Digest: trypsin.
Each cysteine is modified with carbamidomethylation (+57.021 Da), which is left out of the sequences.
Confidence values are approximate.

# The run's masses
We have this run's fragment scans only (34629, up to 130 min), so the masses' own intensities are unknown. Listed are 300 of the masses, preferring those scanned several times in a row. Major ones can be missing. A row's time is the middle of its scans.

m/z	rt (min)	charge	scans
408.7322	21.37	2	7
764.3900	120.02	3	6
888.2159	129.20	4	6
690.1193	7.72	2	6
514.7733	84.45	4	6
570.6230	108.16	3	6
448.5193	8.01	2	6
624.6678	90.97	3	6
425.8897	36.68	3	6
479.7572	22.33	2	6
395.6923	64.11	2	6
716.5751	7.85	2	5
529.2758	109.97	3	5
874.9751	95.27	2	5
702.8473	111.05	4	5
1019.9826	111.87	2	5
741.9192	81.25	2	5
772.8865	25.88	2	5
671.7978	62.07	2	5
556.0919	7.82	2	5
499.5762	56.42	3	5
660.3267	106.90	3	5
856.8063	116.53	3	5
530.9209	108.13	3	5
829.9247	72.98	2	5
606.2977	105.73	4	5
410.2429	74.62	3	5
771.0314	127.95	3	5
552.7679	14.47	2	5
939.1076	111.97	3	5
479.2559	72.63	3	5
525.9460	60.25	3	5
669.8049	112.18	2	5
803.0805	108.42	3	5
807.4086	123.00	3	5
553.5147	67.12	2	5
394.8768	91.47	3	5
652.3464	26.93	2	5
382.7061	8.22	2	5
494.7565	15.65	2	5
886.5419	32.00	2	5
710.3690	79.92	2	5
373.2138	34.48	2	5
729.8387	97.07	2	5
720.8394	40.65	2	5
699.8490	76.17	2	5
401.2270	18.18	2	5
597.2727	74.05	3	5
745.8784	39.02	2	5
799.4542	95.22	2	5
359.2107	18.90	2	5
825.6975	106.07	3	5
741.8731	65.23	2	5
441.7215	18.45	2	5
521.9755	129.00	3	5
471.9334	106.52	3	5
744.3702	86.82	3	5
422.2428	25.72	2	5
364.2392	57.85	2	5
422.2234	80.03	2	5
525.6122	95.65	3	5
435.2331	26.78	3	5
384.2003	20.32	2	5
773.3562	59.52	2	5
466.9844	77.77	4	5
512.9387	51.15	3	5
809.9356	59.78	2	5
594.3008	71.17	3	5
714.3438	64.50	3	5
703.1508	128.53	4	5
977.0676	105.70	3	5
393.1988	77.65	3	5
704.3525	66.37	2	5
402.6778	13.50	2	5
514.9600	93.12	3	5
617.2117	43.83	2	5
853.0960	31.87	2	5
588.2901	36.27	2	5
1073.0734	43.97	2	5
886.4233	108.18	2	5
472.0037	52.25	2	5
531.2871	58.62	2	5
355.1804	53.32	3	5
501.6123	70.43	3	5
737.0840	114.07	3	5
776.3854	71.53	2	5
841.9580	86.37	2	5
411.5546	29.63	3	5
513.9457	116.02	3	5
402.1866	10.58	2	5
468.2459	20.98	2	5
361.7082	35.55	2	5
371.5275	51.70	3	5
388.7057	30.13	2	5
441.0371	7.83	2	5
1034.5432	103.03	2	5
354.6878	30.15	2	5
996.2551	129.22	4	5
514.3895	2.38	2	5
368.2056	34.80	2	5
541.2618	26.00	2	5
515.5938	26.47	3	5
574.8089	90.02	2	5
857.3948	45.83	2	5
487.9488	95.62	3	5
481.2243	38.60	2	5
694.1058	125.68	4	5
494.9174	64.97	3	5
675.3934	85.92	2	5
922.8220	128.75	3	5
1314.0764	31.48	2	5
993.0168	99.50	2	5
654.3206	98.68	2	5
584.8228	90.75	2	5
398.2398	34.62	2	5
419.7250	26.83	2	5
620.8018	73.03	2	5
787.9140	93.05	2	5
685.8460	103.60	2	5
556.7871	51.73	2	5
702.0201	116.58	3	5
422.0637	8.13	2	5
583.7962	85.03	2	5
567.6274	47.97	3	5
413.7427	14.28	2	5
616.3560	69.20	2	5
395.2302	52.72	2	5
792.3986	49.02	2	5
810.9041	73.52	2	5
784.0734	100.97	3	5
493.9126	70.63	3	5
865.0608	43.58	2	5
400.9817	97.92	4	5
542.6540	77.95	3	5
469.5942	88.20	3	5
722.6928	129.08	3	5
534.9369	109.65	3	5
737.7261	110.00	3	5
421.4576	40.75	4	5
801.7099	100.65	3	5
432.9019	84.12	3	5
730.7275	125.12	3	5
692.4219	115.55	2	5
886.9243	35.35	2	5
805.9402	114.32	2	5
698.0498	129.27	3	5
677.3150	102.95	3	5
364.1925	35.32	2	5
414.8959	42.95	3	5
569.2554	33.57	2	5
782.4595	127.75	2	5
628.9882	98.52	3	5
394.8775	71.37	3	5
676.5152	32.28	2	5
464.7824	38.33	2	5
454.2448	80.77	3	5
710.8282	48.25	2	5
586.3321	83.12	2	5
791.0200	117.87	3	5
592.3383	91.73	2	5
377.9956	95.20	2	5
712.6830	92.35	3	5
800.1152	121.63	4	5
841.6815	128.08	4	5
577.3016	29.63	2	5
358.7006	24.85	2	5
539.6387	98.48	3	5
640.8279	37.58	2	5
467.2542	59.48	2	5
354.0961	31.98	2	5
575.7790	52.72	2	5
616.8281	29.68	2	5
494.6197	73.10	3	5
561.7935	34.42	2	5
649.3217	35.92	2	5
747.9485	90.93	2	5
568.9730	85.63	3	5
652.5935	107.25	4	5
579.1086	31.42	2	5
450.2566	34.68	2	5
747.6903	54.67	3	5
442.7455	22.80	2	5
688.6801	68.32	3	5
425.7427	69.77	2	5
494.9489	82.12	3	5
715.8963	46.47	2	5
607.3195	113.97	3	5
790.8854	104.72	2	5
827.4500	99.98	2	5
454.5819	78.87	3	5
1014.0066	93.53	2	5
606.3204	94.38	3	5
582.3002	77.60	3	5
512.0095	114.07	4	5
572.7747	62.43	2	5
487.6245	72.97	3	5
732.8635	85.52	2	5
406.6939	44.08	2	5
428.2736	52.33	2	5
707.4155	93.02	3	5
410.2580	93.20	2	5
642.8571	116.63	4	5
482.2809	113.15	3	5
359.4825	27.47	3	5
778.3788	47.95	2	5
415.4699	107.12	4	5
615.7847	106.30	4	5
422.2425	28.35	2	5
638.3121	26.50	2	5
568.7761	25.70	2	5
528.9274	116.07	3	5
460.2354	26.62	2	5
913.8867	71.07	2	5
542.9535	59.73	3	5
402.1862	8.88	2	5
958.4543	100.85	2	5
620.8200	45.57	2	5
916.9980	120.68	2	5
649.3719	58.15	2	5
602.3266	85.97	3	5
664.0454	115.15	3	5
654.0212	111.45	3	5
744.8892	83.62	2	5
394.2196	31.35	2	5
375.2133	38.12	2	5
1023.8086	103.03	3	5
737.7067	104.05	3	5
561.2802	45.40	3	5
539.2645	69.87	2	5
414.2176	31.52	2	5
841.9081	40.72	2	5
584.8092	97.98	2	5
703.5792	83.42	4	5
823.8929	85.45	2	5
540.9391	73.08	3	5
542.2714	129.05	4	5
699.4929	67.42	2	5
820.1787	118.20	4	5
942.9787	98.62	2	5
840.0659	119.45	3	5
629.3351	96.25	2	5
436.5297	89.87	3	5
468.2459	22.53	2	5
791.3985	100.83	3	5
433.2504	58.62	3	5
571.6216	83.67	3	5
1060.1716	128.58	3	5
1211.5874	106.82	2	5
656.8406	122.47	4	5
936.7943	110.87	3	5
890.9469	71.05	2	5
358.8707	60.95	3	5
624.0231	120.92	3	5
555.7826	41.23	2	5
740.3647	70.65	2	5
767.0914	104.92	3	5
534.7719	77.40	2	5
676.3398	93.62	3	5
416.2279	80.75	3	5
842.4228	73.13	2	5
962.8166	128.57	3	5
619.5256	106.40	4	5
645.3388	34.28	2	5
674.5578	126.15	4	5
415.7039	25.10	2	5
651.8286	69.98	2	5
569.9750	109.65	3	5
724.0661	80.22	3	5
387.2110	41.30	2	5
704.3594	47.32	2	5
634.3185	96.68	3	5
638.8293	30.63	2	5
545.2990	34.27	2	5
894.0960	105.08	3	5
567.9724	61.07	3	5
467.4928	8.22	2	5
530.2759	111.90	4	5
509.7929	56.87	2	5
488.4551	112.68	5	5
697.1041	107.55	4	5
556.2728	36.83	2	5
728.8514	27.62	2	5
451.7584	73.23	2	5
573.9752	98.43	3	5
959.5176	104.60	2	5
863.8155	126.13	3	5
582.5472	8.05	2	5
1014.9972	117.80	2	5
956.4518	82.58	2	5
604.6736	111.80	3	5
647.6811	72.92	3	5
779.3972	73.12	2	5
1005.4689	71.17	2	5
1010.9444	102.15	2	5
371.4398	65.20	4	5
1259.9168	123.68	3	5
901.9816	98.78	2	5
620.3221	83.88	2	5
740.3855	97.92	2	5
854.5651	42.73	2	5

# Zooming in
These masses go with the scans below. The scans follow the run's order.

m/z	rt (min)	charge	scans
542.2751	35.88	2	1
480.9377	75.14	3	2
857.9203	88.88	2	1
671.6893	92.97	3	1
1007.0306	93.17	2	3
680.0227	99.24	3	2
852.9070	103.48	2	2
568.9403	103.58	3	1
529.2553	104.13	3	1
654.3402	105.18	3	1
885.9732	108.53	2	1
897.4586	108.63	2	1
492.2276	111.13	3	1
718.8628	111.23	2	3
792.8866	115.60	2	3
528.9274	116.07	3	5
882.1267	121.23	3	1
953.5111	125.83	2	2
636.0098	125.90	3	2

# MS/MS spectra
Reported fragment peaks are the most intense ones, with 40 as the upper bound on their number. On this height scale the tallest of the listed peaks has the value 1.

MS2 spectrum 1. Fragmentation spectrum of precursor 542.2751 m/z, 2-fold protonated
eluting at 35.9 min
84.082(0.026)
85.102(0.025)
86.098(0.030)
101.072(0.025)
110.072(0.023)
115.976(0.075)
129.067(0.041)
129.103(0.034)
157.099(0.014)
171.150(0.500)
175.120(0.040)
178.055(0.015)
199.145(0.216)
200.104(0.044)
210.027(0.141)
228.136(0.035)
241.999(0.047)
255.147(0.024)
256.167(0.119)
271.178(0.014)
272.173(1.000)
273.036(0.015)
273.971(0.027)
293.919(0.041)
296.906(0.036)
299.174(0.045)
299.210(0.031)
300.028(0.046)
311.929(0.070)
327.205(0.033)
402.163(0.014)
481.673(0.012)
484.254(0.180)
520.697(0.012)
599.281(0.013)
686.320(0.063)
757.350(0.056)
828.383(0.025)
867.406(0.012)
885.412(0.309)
Peaks accounted for: 175.12 = y1; 272.17 = y2; 484.25 = y4; 599.28 = y5; 686.32 = y6; 757.35 = y7; 828.38 = y8; 885.41 = y9; 199.15 = b2; 256.17 = b3; 327.21 = b4; 255.15 = y2-NH3; 867.41 = y9-H2O; 171.15 = a2; 299.21 = a4; 101.07 = int GA-CO; 129.07 = int GA; 129.10 = int VG-CO; 157.10 = int VG; 200.10 = int GAA; 228.14 = int VGA; 299.17 = int VGAA
Assignment: VVGAASDPDPR
Assignment confidence: 99%
Could also be: nothing close

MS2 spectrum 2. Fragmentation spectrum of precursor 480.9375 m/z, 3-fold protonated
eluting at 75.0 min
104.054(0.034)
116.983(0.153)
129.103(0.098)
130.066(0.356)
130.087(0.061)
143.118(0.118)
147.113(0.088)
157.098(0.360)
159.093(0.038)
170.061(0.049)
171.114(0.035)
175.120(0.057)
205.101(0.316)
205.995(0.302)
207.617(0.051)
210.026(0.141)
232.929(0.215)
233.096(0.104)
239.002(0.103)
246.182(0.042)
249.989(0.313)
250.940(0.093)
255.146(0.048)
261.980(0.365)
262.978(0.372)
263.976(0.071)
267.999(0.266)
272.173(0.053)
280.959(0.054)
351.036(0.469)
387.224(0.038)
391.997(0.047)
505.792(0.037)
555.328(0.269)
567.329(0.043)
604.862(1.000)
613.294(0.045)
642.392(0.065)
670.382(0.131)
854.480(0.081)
Peaks accounted for: 175.12 = y1; 272.17 = y2; 642.39 = y6; 854.48 = y8; 505.79 = y9^2; 555.33 = y10^2; 604.86 = y11^2; 670.38 = y12^2; 233.10 = b2; 255.15 = y2-NH3; 205.10 = a2; 104.05 = imm. M
Assignment: TMVVRPDGTLVPR
Assignment confidence: 99%
Could also be: nothing close

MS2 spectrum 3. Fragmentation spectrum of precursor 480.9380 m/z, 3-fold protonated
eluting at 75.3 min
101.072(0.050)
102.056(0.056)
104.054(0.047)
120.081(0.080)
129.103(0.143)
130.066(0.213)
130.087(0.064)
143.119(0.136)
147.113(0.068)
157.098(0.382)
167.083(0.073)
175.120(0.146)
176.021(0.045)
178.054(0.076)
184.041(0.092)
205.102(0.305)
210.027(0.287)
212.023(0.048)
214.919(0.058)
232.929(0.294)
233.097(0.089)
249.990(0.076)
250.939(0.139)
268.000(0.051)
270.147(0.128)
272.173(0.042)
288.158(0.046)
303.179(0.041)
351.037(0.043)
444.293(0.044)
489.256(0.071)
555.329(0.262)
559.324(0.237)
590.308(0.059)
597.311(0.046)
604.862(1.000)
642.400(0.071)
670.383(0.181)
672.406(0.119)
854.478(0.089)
The same precursor as scan 2 and at about the same time. The peaks in common include scan 2's b2, y1, y2, y6, y8, y10^2, y11^2 and y12^2.
Peaks accounted for: 175.12 = y1; 272.17 = y2; 642.40 = y6; 854.48 = y8; 555.33 = y10^2; 604.86 = y11^2; 670.38 = y12^2; 233.10 = b2; 205.10 = a2; 104.05 = imm. M
Assignment: TMVVRPDGTLVPR
Assignment confidence: 99%
Could also be: nothing close

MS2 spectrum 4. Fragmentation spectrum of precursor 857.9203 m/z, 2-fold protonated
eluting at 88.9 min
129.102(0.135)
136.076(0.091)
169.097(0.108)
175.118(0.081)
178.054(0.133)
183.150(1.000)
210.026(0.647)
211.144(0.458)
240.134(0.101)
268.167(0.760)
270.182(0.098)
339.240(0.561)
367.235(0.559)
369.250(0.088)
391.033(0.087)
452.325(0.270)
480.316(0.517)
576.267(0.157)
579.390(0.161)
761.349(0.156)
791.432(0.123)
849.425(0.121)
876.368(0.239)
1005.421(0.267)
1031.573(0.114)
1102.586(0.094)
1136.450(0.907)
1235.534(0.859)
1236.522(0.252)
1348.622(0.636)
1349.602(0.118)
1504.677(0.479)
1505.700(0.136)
Peaks accounted for: 576.27 = y5; 761.35 = y7; 876.37 = y8; 1005.42 = y9; 1136.45 = y10; 1235.53 = y11; 1348.62 = y12; 1504.68 = y14; 211.14 = b2; 268.17 = b3; 367.24 = b4; 480.32 = b5; 579.39 = b6; 129.10 = y1-H2O; 183.15 = a2; 339.24 = a4; 452.33 = a5; 270.18 = int IGV; 369.25 = int GVLV
Assignment: PIGVLVMEDNAGQDEK
Assignment confidence: 99%
Could also be: nothing close

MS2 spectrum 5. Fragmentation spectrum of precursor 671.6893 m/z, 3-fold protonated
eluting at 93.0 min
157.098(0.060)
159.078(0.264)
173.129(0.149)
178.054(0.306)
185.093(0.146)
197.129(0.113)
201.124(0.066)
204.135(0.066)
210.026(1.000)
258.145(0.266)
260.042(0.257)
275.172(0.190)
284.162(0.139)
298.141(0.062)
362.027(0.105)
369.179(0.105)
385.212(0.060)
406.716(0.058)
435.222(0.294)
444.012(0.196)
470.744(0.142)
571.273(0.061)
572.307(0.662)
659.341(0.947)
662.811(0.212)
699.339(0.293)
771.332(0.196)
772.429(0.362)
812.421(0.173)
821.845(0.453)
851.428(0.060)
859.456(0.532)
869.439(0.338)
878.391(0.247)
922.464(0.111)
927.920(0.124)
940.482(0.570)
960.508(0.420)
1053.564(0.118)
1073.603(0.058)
Peaks accounted for: 204.14 = y2; 275.17 = y3; 572.31 = y6; 659.34 = y7; 772.43 = y8; 859.46 = y9; 960.51 = y10; 1073.60 = y11; 185.09 = b2; 284.16 = b3; 385.21 = b4; 571.27 = b6; 699.34 = b7; 812.42 = b8; 869.44 = b9; 940.48 = b10; 1053.56 = b11; 258.15 = y3-NH3; 851.43 = b9-H2O; 922.46 = b10-H2O; 157.10 = a2; 159.08 = int TG; 173.13 = int VT-CO; 197.13 = int PV; 201.12 = int VT; 298.14 = int PAE; 369.18 = int PAEA
Assignment: SPVTGEQIGALTSISPAEAGK
Assignment confidence: 99%
Could also be: nothing close

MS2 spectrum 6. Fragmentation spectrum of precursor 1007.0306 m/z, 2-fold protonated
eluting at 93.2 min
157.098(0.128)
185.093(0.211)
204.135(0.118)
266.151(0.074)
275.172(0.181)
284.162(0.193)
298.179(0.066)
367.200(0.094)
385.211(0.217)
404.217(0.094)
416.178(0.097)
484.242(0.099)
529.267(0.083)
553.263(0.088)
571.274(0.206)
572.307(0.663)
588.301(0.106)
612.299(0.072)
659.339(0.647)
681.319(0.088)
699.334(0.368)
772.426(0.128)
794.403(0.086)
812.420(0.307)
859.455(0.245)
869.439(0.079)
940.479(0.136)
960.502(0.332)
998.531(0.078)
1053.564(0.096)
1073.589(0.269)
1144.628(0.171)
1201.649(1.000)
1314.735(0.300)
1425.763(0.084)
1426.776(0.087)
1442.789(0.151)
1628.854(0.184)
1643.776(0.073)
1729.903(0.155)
Same neutral mass as scan 5, in a different charge state and at about the same time. Shared peaks include that scan's y2, y3, y6, y7, y8, y9, y10 and y11.
Peaks accounted for: 204.14 = y2; 275.17 = y3; 404.22 = y4; 572.31 = y6; 659.34 = y7; 772.43 = y8; 859.46 = y9; 960.50 = y10; 1073.59 = y11; 1144.63 = y12; 1201.65 = y13; 1314.74 = y14; 1442.79 = y15; 1628.85 = y17; 1729.90 = y18; 185.09 = b2; 284.16 = b3; 385.21 = b4; 571.27 = b6; 699.33 = b7; 812.42 = b8; 869.44 = b9; 940.48 = b10; 1053.56 = b11; 1425.76 = y15-NH3; 266.15 = b3-H2O; 367.20 = b4-H2O; 553.26 = b6-H2O; 681.32 = b7-H2O; 794.40 = b8-H2O; 157.10 = a2; 298.18 = int PVT; 416.18 = int TGEQ; 484.24 = int PVTGE; 612.30 = int PVTGEQ; 1426.78 = y15-NH3+i
Assignment: SPVTGEQIGALTSISPAEAGK
Assignment confidence: 99%
Could also be: nothing close

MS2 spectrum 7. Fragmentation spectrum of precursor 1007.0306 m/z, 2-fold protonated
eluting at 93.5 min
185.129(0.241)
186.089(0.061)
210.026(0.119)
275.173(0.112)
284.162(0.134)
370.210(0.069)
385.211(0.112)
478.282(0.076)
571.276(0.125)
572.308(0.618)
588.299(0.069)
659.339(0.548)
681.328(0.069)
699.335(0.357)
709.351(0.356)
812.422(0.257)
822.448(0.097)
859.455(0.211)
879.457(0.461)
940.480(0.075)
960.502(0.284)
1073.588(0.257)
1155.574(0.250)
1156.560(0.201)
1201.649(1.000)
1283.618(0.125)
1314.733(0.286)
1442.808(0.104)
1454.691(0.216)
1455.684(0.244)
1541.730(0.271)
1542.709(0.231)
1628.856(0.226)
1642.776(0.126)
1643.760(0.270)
The same precursor as scan 6 and at about the same time. Shared peaks include scan 6's y6, y7, y9, y10, y11, y13, y14 and y17.
Peaks accounted for: 275.17 = y3; 572.31 = y6; 659.34 = y7; 859.46 = y9; 960.50 = y10; 1073.59 = y11; 1201.65 = y13; 1314.73 = y14; 1628.86 = y17; 284.16 = b3; 385.21 = b4; 571.28 = b6; 699.34 = b7; 812.42 = b8; 940.48 = b10; 681.33 = b7-H2O; 185.13 = int AL; 370.21 = int QIGA
Assignment: SPVTGEQIGALTSISPAEAGK
Assignment confidence: 99%
Could also be: nothing close

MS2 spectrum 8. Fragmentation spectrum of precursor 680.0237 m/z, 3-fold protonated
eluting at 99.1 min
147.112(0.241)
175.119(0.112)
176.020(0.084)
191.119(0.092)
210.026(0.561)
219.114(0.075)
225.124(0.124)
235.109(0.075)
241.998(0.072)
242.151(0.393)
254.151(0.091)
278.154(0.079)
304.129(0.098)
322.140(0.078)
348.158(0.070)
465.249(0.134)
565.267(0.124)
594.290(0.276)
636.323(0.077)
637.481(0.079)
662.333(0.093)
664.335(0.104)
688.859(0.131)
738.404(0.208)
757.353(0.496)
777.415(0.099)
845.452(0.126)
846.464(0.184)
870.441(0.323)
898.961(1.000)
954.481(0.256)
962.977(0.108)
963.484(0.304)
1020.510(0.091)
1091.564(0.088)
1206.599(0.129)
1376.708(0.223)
Peaks accounted for: 147.11 = y1; 278.15 = y2; 565.27 = y5; 664.34 = y6; 777.42 = y7; 963.48 = y9; 1091.56 = y10; 1206.60 = y11; 1376.71 = y13; 688.86 = y13^2; 738.40 = y14^2; 898.96 = y17^2; 962.98 = y18^2; 242.15 = b2; 954.48 = y18-NH3^2; 225.12 = b2-NH3; 235.11 = int SF; 304.13 = int SSF-H2O; 322.14 = int SSF
Assignment: IQSSFVGIDKADIVSAEMK
Assignment confidence: 99%
Could also be: nothing close

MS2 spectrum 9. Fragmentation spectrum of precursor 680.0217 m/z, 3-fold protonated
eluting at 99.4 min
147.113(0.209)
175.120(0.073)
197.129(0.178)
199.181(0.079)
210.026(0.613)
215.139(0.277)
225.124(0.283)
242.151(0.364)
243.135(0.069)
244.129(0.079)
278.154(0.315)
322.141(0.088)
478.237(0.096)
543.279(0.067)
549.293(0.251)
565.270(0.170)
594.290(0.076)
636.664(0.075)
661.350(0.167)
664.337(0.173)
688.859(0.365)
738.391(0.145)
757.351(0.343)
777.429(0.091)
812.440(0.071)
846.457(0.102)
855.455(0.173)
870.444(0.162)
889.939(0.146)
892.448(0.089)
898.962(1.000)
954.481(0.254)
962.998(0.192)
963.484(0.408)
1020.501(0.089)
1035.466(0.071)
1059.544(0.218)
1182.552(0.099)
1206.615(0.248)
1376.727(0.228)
The same precursor as scan 8 and at about the same time. Shared peaks include that scan's y7, y9, y11, y13, y13^2, y14^2, y17^2 and y18^2.
Peaks accounted for: 147.11 = y1; 278.15 = y2; 478.24 = y4; 565.27 = y5; 664.34 = y6; 777.43 = y7; 892.45 = y8; 963.48 = y9; 1206.62 = y11; 1376.73 = y13; 688.86 = y13^2; 738.39 = y14^2; 855.46 = y16^2; 898.96 = y17^2; 963.00 = y18^2; 242.15 = b2; 889.94 = y17-H2O^2; 954.48 = y18-NH3^2; 225.12 = b2-NH3; 244.13 = int DK; 322.14 = int SSF
Assignment: IQSSFVGIDKADIVSAEMK
Assignment confidence: 99%
Could also be: nothing close

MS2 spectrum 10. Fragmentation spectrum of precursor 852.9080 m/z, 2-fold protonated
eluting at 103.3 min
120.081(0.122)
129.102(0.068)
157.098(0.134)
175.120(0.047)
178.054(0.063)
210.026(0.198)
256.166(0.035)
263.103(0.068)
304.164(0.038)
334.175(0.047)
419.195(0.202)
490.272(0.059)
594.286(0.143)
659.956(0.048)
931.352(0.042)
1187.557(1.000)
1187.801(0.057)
Peaks accounted for: 175.12 = y1; 1187.56 = y10; 594.29 = y10^2; 157.10 = b2; 304.16 = b3; 419.20 = b4; 129.10 = a2; 263.10 = int FD; 120.08 = imm. F
Assignment: GVFDVPEAVETEEQR
Assignment confidence: 90%
Could also be: nothing close

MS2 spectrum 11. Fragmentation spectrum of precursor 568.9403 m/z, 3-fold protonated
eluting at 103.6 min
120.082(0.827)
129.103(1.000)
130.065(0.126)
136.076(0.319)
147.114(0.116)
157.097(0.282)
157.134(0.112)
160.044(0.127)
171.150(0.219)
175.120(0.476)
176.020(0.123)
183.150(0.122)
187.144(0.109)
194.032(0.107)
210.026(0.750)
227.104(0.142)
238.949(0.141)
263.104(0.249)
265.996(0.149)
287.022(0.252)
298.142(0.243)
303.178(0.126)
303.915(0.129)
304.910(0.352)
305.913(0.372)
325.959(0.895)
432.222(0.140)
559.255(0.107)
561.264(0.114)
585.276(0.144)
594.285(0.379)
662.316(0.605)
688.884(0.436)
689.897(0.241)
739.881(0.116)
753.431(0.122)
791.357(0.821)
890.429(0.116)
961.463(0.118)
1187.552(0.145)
The same neutral mass as scan 10, at another charge and at about the same time. The peaks in common include that scan's b2, y1, y10 and y10^2.
Peaks accounted for: 175.12 = y1; 303.18 = y2; 432.22 = y3; 561.26 = y4; 662.32 = y5; 791.36 = y6; 890.43 = y7; 961.46 = y8; 1187.55 = y10; 594.29 = y10^2; 157.10 = b2; 585.28 = y10-H2O^2; 129.10 = a2; 227.10 = int PE; 263.10 = int FD; 298.14 = int PEA; 120.08 = imm. F
Assignment: GVFDVPEAVETEEQR
Assignment confidence: 99%
Could also be: nothing close

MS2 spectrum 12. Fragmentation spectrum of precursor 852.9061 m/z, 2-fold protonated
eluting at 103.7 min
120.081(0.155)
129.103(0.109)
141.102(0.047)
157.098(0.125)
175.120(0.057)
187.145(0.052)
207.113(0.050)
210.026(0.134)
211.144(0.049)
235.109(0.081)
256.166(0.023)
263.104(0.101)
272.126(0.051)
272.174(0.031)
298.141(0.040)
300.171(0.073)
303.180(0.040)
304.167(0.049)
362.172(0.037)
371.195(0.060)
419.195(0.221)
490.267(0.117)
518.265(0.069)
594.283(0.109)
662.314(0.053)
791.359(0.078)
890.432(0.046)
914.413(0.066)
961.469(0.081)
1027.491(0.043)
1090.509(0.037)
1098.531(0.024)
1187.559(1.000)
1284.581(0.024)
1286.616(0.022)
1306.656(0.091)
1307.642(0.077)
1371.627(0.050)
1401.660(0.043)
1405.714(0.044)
Same neutral mass as scan 11, in a different charge state and at about the same time. Shared peaks include that scan's y1, y2, y5, y6, y7, y8, y10 and y10^2.
Peaks accounted for: 175.12 = y1; 303.18 = y2; 662.31 = y5; 791.36 = y6; 890.43 = y7; 961.47 = y8; 1090.51 = y9; 1187.56 = y10; 594.28 = y10^2; 1286.62 = y11; 1401.66 = y12; 157.10 = b2; 304.17 = b3; 419.20 = b4; 518.27 = b5; 129.10 = a2; 490.27 = a5; 235.11 = int FD-CO; 263.10 = int FD; 298.14 = int PEA; 362.17 = int VFD; 120.08 = imm. F
Assignment: GVFDVPEAVETEEQR
Assignment confidence: 99%
Could also be: nothing close

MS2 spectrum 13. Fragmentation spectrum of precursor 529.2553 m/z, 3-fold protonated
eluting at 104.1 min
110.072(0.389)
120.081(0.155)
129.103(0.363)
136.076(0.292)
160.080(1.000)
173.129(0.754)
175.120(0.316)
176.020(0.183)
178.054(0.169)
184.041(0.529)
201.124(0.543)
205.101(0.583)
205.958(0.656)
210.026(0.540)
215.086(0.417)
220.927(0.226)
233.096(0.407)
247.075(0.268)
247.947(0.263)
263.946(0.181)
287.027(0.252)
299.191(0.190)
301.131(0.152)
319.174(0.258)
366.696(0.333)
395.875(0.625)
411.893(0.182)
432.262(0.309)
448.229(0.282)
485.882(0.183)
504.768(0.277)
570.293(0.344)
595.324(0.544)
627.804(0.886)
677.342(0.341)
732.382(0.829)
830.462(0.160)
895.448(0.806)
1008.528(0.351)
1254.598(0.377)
Peaks accounted for: 175.12 = y1; 319.17 = y3; 432.26 = y4; 595.32 = y5; 732.38 = y6; 366.70 = y6^2; 895.45 = y7; 448.23 = y7^2; 1008.53 = y8; 504.77 = y8^2; 570.29 = y9^2; 1254.60 = y10; 627.80 = y10^2; 677.34 = y11^2; 233.10 = b2; 215.09 = b2-H2O; 205.10 = a2; 173.13 = int TV-CO; 201.12 = int TV; 247.08 = int N(+0.98)M; 301.13 = int YH; 110.07 = imm. H; 136.08 = imm. Y
Assignment: MTVN(+0.98)MIYHYLGSR
Assignment confidence: 99%
Could also be: nothing close

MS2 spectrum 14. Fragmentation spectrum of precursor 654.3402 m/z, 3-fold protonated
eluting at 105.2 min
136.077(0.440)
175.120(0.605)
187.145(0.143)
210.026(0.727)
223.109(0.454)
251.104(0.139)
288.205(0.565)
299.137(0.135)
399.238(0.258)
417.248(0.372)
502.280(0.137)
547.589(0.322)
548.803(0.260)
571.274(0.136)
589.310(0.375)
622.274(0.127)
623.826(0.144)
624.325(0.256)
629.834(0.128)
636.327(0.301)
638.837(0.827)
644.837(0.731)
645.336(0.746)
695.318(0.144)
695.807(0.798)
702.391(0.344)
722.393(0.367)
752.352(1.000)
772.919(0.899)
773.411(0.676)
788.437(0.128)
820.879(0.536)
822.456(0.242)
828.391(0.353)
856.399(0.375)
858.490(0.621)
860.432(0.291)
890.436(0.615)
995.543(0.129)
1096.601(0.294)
Peaks accounted for: 175.12 = y1; 502.28 = y6; 589.31 = y7; 702.39 = y8; 858.49 = y10; 995.54 = y11; 1096.60 = y12; 548.80 = y12^2; 722.39 = y15^2; 772.92 = y16^2; 822.46 = y17^2; 629.83 = b13^2; 299.14 = b4-H2O; 136.08 = imm. Y
Assignment: GATSVTAYITHGVLSGGAAAR via the M+1 peak
Assignment confidence: 90%
Could also be: nothing close

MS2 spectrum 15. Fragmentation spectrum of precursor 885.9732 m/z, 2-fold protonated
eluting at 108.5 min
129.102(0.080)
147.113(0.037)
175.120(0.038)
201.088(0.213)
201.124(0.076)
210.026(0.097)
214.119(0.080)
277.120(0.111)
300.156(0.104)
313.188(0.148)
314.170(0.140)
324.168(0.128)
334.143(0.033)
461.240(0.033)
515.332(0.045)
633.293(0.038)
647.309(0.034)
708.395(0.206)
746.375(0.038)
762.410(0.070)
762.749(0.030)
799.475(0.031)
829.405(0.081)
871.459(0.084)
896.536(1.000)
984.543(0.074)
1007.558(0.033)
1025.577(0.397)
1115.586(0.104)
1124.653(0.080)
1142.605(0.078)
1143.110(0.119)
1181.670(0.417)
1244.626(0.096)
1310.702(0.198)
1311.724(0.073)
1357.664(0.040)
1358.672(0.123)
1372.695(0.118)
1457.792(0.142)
Peaks accounted for: 175.12 = y1; 515.33 = y4; 799.48 = y8; 896.54 = y9; 1025.58 = y10; 1124.65 = y11; 1181.67 = y12; 1310.70 = y13; 1457.79 = y14; 201.09 = b2; 314.17 = b3; 461.24 = b4; 647.31 = b6; 746.38 = b7; 1007.56 = y10-H2O; 277.12 = int FE; 334.14 = int FEG
Assignment: AEIFEGVEPGGAVLLNR
Assignment confidence: 99%
Could also be: nothing close
Further peaks fit a co-eluting peptide: GGPGMQEMLYPTSYLK (2+), giving 147.11 = y1; 708.40 = y6; 871.46 = y7; 984.54 = y8; 1115.59 = y9; 1244.63 = y10; 1372.70 = y11

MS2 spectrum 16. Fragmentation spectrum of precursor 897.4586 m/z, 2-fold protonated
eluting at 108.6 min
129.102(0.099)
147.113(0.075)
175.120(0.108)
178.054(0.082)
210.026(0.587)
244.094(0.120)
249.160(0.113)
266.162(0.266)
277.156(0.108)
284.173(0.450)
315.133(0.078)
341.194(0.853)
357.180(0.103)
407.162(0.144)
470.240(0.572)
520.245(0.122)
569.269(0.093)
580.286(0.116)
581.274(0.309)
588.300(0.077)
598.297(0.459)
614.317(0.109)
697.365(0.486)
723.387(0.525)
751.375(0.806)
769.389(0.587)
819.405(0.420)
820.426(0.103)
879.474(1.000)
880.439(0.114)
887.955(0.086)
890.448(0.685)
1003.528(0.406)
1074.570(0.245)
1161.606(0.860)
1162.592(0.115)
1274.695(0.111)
Peaks accounted for: 175.12 = y1; 819.41 = y7; 890.45 = y8; 1003.53 = y9; 1074.57 = y10; 1161.61 = y11; 1274.70 = y12; 277.16 = b2; 520.25 = b4; 249.16 = a2; 357.18 = int DQL; 407.16 = int YDQ
Assignment: IYDQLSAIAPTVMSER
Assignment confidence: 99%
Could also be: nothing close

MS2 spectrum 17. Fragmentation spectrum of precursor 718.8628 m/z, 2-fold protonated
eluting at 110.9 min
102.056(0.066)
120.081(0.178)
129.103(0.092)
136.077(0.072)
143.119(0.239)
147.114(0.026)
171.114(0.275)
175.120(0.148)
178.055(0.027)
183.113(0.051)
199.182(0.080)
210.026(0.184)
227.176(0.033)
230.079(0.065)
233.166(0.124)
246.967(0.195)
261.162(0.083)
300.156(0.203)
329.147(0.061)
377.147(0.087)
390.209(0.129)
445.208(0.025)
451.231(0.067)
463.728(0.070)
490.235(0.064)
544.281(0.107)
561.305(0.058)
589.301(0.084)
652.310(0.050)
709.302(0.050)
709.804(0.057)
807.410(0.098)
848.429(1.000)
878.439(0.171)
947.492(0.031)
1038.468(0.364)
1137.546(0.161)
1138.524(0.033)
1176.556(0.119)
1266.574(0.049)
Peaks accounted for: 175.12 = y1; 390.21 = y4; 652.31 = y6; 848.43 = y8; 947.49 = y9; 1176.56 = y11; 261.16 = b2; 490.24 = b4; 589.30 = b5; 233.17 = a2; 561.31 = a5; 329.15 = int DNV; 377.15 = int FDN; 120.08 = imm. F
Assignment: LFDNVPVFDTGGR
Assignment confidence: 99%
Could also be: nothing close
Further peaks fit a co-eluting peptide: GLEVCANEIFER (2+), giving 171.11 = b2; 300.16 = b3; 451.23 = y3; 878.44 = y7; 1038.47 = y8; 1137.55 = y9

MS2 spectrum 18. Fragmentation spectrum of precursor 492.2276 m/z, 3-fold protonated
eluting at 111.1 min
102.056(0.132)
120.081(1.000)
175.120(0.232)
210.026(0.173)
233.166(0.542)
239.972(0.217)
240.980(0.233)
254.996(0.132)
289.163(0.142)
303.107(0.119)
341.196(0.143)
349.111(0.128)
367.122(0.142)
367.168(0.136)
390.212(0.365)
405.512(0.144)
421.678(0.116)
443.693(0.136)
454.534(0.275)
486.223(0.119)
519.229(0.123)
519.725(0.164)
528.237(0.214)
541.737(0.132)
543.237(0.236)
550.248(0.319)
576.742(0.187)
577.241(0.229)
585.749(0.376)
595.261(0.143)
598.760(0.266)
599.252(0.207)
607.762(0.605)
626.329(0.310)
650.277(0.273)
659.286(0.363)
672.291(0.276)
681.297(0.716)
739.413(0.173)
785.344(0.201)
Peaks accounted for: 175.12 = y1; 289.16 = y3; 390.21 = y4; 443.69 = y8^2; 550.25 = y10^2; 367.17 = y10^3; 607.76 = y11^2; 405.51 = y11^3; 681.30 = y12^2; 454.53 = y12^3; 541.74 = y10-NH3^2; 598.76 = y11-H2O^2; 599.25 = y11-NH3^2; 672.29 = y12-H2O^2; 233.17 = a2; 486.22 = precursor-H2O^3; 120.08 = imm. F
Assignment: LFDNVPVFDTGGR and a calcium ion in place of two protons (+37.947 Da), position not fixed by the fragments
Assignment confidence: 90%
Could also be: nothing close

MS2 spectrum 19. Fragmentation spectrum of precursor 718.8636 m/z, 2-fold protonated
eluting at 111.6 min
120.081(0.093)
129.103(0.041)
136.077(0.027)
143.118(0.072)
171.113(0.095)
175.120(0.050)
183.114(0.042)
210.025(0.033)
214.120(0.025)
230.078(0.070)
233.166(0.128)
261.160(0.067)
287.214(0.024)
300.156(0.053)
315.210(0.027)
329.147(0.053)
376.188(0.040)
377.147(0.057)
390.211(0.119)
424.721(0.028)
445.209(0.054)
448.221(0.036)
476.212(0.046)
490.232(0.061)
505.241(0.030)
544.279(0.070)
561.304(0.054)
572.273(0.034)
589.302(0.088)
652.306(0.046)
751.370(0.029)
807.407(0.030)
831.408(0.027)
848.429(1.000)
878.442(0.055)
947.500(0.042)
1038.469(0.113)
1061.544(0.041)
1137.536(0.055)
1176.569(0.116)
The same precursor as scan 17. The peaks in common include that scan's b4, b5, y1, y4, y6, y8, y9 and y11.
Peaks accounted for: 175.12 = y1; 390.21 = y4; 505.24 = y5; 652.31 = y6; 751.37 = y7; 848.43 = y8; 424.72 = y8^2; 947.50 = y9; 1061.54 = y10; 1176.57 = y11; 261.16 = b2; 376.19 = b3; 490.23 = b4; 589.30 = b5; 831.41 = y8-NH3; 572.27 = b5-NH3; 233.17 = a2; 561.30 = a5; 214.12 = int NV; 230.08 = int DN; 329.15 = int DNV; 377.15 = int FDN; 476.21 = int FDNV; 120.08 = imm. F
Assignment: LFDNVPVFDTGGR
Assignment confidence: 99%
Could also be: nothing close
Further peaks fit a co-eluting peptide: GLEVCANEIFER (2+), giving 171.11 = b2; 300.16 = b3; 807.41 = y6; 878.44 = y7; 1038.47 = y8; 1137.54 = y9

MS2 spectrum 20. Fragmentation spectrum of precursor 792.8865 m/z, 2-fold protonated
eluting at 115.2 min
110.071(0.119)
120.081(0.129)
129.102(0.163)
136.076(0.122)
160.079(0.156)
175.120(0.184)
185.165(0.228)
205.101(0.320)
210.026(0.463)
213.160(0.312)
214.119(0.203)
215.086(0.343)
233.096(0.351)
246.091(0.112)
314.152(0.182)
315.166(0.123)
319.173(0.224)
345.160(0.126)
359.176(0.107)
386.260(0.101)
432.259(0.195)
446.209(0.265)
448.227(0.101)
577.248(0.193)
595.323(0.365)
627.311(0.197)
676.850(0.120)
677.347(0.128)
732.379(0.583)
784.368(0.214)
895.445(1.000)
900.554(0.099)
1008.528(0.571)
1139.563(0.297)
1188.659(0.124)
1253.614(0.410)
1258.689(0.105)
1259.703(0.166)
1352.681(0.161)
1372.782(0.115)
Relative to scan 13, this peptide measures about 0.99 Da lighter. The peaks in common include scan 13's y1, y3, y4, y5, y6, y7, y7^2 and y8. Moved by the same mass, divided by the ion's charge: scan 13's y10 to 1253.61, y10^2 to 627.31, y11^2 to 676.85.
Peaks accounted for: 175.12 = y1; 319.17 = y3; 432.26 = y4; 595.32 = y5; 732.38 = y6; 895.45 = y7; 448.23 = y7^2; 1008.53 = y8; 1139.56 = y9; 1253.61 = y10; 627.31 = y10^2; 1352.68 = y11; 676.85 = y11^2; 233.10 = b2; 446.21 = b4; 577.25 = b5; 215.09 = b2-H2O; 314.15 = b3-H2O; 205.10 = a2; 784.37 = precursor-NH3^2; 214.12 = int VN; 246.09 = int NM; 315.17 = int TVN; 345.16 = int VNM; 359.18 = int NMI; 110.07 = imm. H; 136.08 = imm. Y; 677.35 = y11^2+i
Assignment: MTVNMIYHYLGSR
Assignment confidence: 99%
Could also be: nothing close

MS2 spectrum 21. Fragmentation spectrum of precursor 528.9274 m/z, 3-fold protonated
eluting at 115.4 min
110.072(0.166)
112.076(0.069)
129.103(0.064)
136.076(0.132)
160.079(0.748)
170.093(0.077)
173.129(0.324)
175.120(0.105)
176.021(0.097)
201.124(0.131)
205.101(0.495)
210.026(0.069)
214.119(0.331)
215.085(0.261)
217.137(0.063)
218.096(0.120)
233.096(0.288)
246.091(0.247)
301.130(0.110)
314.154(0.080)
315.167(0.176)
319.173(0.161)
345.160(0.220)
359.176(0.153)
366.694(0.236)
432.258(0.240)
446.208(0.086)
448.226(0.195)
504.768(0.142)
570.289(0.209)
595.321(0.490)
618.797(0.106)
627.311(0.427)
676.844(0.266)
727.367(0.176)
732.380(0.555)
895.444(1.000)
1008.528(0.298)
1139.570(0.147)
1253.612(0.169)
Same neutral mass as scan 20, at another charge and at about the same time. Recurring here: that scan's y6, y7, y7^2, y8, y9, y10, y10^2 and y11^2.
Peaks accounted for: 175.12 = y1; 319.17 = y3; 432.26 = y4; 595.32 = y5; 732.38 = y6; 366.69 = y6^2; 895.44 = y7; 448.23 = y7^2; 1008.53 = y8; 504.77 = y8^2; 1139.57 = y9; 570.29 = y9^2; 1253.61 = y10; 627.31 = y10^2; 676.84 = y11^2; 727.37 = y12^2; 233.10 = b2; 446.21 = b4; 618.80 = y10-NH3^2; 215.09 = b2-H2O; 314.15 = b3-H2O; 205.10 = a2; 173.13 = int TV-CO; 201.12 = int TV; 214.12 = int VN; 218.10 = int NM-CO; 246.09 = int NM; 301.13 = int YH; 315.17 = int TVN; 345.16 = int VNM; 359.18 = int NMI; 110.07 = imm. H; 136.08 = imm. Y
Assignment: MTVNMIYHYLGSR
Assignment confidence: 99%
Could also be: nothing close

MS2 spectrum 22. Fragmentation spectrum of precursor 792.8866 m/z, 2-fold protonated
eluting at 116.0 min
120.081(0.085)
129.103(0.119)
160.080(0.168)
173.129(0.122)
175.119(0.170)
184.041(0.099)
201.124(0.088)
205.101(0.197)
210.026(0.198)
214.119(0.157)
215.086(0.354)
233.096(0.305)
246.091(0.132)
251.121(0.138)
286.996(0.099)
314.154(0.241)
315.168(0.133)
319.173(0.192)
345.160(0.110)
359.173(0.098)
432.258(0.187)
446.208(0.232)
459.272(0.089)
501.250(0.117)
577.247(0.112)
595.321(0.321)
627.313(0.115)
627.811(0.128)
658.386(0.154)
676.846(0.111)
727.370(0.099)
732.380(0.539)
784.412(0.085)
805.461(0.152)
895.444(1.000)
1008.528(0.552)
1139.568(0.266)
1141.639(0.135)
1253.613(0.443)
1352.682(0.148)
The same precursor as scan 20. Recurring here: that scan's y6, y7, y8, y9, y10, y10^2, y11 and y11^2.
Peaks accounted for: 175.12 = y1; 319.17 = y3; 432.26 = y4; 595.32 = y5; 732.38 = y6; 895.44 = y7; 1008.53 = y8; 1139.57 = y9; 1253.61 = y10; 627.31 = y10^2; 1352.68 = y11; 676.85 = y11^2; 727.37 = y12^2; 233.10 = b2; 446.21 = b4; 577.25 = b5; 215.09 = b2-H2O; 314.15 = b3-H2O; 205.10 = a2; 173.13 = int TV-CO; 201.12 = int TV; 214.12 = int VN; 246.09 = int NM; 315.17 = int TVN; 345.16 = int VNM; 359.17 = int NMI; 627.81 = y10^2+i
Assignment: MTVNMIYHYLGSR
Assignment confidence: 99%
Could also be: nothing close

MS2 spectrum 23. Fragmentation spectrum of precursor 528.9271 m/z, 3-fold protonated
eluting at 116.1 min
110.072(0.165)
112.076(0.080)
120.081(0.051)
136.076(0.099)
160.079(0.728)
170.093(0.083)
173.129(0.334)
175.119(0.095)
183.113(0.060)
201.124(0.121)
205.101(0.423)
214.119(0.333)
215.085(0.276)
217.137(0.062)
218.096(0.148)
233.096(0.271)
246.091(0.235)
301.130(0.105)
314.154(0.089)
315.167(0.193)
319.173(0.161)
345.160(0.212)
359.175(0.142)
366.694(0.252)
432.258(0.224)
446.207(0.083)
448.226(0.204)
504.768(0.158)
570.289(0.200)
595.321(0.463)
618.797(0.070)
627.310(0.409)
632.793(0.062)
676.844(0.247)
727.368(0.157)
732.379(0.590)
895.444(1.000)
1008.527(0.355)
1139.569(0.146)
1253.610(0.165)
Same neutral mass as scan 22, at another charge and at about the same time. Shared peaks include that scan's y6, y7, y8, y9, y10, y10^2, y11^2 and y12^2.
Peaks accounted for: 175.12 = y1; 319.17 = y3; 432.26 = y4; 595.32 = y5; 732.38 = y6; 366.69 = y6^2; 895.44 = y7; 448.23 = y7^2; 1008.53 = y8; 504.77 = y8^2; 1139.57 = y9; 570.29 = y9^2; 1253.61 = y10; 627.31 = y10^2; 676.84 = y11^2; 727.37 = y12^2; 233.10 = b2; 446.21 = b4; 618.80 = y10-NH3^2; 215.09 = b2-H2O; 314.15 = b3-H2O; 205.10 = a2; 173.13 = int TV-CO; 183.11 = int TV-H2O; 201.12 = int TV; 214.12 = int VN; 218.10 = int NM-CO; 246.09 = int NM; 301.13 = int YH; 315.17 = int TVN; 345.16 = int VNM; 359.18 = int NMI; 110.07 = imm. H; 136.08 = imm. Y
Assignment: MTVNMIYHYLGSR
Assignment confidence: 99%
Could also be: nothing close

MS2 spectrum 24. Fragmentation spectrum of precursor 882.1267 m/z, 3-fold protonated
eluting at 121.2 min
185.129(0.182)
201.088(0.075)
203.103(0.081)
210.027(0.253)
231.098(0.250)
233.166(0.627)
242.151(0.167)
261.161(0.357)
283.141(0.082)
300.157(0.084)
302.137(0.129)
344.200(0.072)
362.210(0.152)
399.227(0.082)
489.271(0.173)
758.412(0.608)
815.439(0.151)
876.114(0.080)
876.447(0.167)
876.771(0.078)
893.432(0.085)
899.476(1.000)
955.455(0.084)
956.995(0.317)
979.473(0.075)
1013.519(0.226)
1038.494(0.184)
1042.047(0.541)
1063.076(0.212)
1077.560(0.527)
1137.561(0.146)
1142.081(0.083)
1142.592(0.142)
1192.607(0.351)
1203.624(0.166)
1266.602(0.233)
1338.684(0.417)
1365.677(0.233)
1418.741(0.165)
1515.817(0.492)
Peaks accounted for: 489.27 = y5; 979.47 = y9; 1418.74 = y13; 1515.82 = y14; 758.41 = y14^2; 815.44 = y15^2; 899.48 = y17^2; 957.00 = y18^2; 1013.52 = y19^2; 1042.05 = y20^2; 1077.56 = y21^2; 1142.08 = y22^2; 1192.61 = y23^2; 261.16 = b2; 362.21 = b3; 344.20 = b3-H2O; 233.17 = a2; 876.11 = precursor-H2O^3; 876.45 = precursor-NH3^3; 201.09 = int EA; 203.10 = int TE-CO; 231.10 = int TE; 242.15 = int AGL; 283.14 = int PAN; 302.14 = int TEA; 1142.59 = y22^2+i
Assignment: LFTEAGLDPANPPKTLDEFVAAAEK
Assignment confidence: 90%
Could also be: nothing close

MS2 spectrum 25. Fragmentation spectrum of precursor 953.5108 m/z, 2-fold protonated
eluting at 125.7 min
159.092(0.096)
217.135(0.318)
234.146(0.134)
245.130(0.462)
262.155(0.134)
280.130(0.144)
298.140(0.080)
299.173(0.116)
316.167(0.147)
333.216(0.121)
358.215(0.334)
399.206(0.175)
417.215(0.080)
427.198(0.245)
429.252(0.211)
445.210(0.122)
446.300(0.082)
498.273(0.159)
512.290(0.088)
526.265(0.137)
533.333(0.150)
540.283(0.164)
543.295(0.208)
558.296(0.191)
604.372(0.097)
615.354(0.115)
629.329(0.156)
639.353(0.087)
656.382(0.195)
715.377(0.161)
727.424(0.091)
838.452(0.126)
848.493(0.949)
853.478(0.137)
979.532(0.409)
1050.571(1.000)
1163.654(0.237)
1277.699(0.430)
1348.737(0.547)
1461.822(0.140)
Peaks accounted for: 234.15 = y2; 333.22 = y3; 446.30 = y4; 533.33 = y5; 604.37 = y6; 848.49 = y8; 979.53 = y9; 1050.57 = y10; 1163.65 = y11; 1277.70 = y12; 639.35 = y12^2; 1348.74 = y13; 1461.82 = y14; 853.48 = y16^2; 298.14 = b3; 445.21 = b4; 558.30 = b5; 629.33 = b6; 280.13 = b3-H2O; 427.20 = b4-H2O; 540.28 = b5-H2O; 838.45 = b8-H2O; 417.22 = a4; 217.14 = int PF-CO; 245.13 = int PF; 299.17 = int LAN; 316.17 = int APF; 358.22 = int PFL; 429.25 = int APFL; 543.30 = int PFLAN; 615.35 = int PFASIV; 656.38 = int PFLANI
Assignment: EAPFLANIAMPFASIVSK
Assignment confidence: 99%
Could also be: nothing close

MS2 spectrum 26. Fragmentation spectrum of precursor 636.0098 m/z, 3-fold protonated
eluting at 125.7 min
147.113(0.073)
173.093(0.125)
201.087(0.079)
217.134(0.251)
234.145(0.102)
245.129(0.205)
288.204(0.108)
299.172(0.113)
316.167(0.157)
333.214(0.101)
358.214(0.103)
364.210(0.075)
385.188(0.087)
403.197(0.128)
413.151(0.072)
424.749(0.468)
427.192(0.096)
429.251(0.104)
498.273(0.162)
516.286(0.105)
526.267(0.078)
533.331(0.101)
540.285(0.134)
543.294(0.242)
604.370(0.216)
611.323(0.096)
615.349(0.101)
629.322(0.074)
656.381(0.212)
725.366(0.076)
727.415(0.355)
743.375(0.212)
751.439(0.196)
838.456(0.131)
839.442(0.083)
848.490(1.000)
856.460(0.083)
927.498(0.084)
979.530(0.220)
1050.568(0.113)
Same neutral mass as scan 25, in a different charge state and at about the same time. Shared peaks include scan 25's y2, y3, y5, y6, y8, y9 and y10.
Peaks accounted for: 147.11 = y1; 234.15 = y2; 333.21 = y3; 533.33 = y5; 604.37 = y6; 751.44 = y7; 848.49 = y8; 424.75 = y8^2; 979.53 = y9; 1050.57 = y10; 201.09 = b2; 743.38 = b7; 856.46 = b8; 927.50 = b9; 540.29 = b5-H2O; 611.32 = b6-H2O; 725.37 = b7-H2O; 838.46 = b8-H2O; 173.09 = a2; 217.13 = int PF-CO; 245.13 = int PF; 299.17 = int LAN; 316.17 = int APF; 358.21 = int PFL; 403.20 = int PFAS; 429.25 = int APFL; 516.29 = int PFASI; 543.29 = int PFLAN; 615.35 = int PFASIV; 656.38 = int PFLANI
Assignment: EAPFLANIAMPFASIVSK
Assignment confidence: 99%
Could also be: nothing close

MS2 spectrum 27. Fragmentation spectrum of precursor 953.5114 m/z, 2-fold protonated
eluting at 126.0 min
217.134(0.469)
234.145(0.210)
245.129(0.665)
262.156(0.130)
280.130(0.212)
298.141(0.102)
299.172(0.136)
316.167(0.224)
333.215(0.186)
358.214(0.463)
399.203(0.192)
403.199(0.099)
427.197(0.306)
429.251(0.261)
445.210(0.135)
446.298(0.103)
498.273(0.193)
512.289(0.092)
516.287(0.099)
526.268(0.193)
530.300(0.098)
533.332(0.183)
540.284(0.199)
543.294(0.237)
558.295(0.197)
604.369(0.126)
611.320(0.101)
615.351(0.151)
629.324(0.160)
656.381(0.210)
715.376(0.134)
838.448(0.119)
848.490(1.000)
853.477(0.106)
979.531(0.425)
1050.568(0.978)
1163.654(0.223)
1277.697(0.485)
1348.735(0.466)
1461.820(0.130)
The same neutral mass as scan 26, in a different charge state and at about the same time. The peaks in common include scan 26's y2, y3, y5, y6, y8, y9 and y10.
Peaks accounted for: 234.15 = y2; 333.22 = y3; 446.30 = y4; 533.33 = y5; 604.37 = y6; 848.49 = y8; 979.53 = y9; 1050.57 = y10; 1163.65 = y11; 1277.70 = y12; 1348.74 = y13; 1461.82 = y14; 853.48 = y16^2; 298.14 = b3; 445.21 = b4; 558.30 = b5; 280.13 = b3-H2O; 427.20 = b4-H2O; 540.28 = b5-H2O; 611.32 = b6-H2O; 838.45 = b8-H2O; 530.30 = a5; 217.13 = int PF-CO; 245.13 = int PF; 299.17 = int LAN; 316.17 = int APF; 358.21 = int PFL; 403.20 = int PFAS; 429.25 = int APFL; 516.29 = int PFASI; 543.29 = int PFLAN; 615.35 = int PFASIV; 656.38 = int PFLANI
Assignment: EAPFLANIAMPFASIVSK
Assignment confidence: 99%
Could also be: nothing close

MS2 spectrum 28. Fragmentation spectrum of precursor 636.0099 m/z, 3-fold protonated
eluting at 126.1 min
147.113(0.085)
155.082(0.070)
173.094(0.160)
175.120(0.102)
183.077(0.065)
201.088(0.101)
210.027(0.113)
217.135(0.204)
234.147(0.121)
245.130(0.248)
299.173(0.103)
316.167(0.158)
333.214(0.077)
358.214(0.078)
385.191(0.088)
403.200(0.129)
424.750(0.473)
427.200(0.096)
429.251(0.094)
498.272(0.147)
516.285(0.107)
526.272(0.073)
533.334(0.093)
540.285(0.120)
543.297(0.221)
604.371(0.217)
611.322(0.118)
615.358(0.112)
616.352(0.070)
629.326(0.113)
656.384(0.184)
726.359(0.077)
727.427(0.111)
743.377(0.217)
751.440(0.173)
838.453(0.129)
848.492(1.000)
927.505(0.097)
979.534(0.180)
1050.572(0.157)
Same precursor as scan 26 and at about the same time. Recurring here: that scan's y3, y5, y6, y7, y8, y8^2, y9 and y10.
Peaks accounted for: 147.11 = y1; 234.15 = y2; 333.21 = y3; 533.33 = y5; 604.37 = y6; 751.44 = y7; 848.49 = y8; 424.75 = y8^2; 979.53 = y9; 1050.57 = y10; 201.09 = b2; 629.33 = b6; 743.38 = b7; 927.51 = b9; 183.08 = b2-H2O; 427.20 = b4-H2O; 540.29 = b5-H2O; 611.32 = b6-H2O; 838.45 = b8-H2O; 173.09 = a2; 217.14 = int PF-CO; 245.13 = int PF; 299.17 = int LAN; 316.17 = int APF; 358.21 = int PFL; 403.20 = int PFAS; 429.25 = int APFL; 516.29 = int PFASI; 543.30 = int PFLAN; 615.36 = int PFASIV; 656.38 = int PFLANI
Assignment: EAPFLANIAMPFASIVSK
Assignment confidence: 99%
Could also be: nothing close

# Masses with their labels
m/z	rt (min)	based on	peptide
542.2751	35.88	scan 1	VVGAASDPDPR
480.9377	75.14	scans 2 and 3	TMVVRPDGTLVPR
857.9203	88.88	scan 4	PIGVLVMEDNAGQDEK
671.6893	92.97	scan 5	SPVTGEQIGALTSISPAEAGK
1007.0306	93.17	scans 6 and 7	SPVTGEQIGALTSISPAEAGK
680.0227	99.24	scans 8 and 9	IQSSFVGIDKADIVSAEMK
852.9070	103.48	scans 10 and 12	GVFDVPEAVETEEQR
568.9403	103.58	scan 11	GVFDVPEAVETEEQR
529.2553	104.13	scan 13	MTVN(+0.98)MIYHYLGSR
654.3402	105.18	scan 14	GATSVTAYITHGVLSGGAAAR via the M+1 peak
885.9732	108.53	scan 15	AEIFEGVEPGGAVLLNR
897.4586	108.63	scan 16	IYDQLSAIAPTVMSER
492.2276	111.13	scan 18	LFDNVPVFDTGGR and a calcium ion in place of two protons (+37.947 Da), position not fixed by the fragments
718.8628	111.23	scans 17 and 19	LFDNVPVFDTGGR
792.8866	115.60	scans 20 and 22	MTVNMIYHYLGSR
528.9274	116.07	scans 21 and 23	MTVNMIYHYLGSR
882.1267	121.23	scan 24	LFTEAGLDPANPPKTLDEFVAAAEK
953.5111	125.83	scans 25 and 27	EAPFLANIAMPFASIVSK
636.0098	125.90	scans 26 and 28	EAPFLANIAMPFASIVSK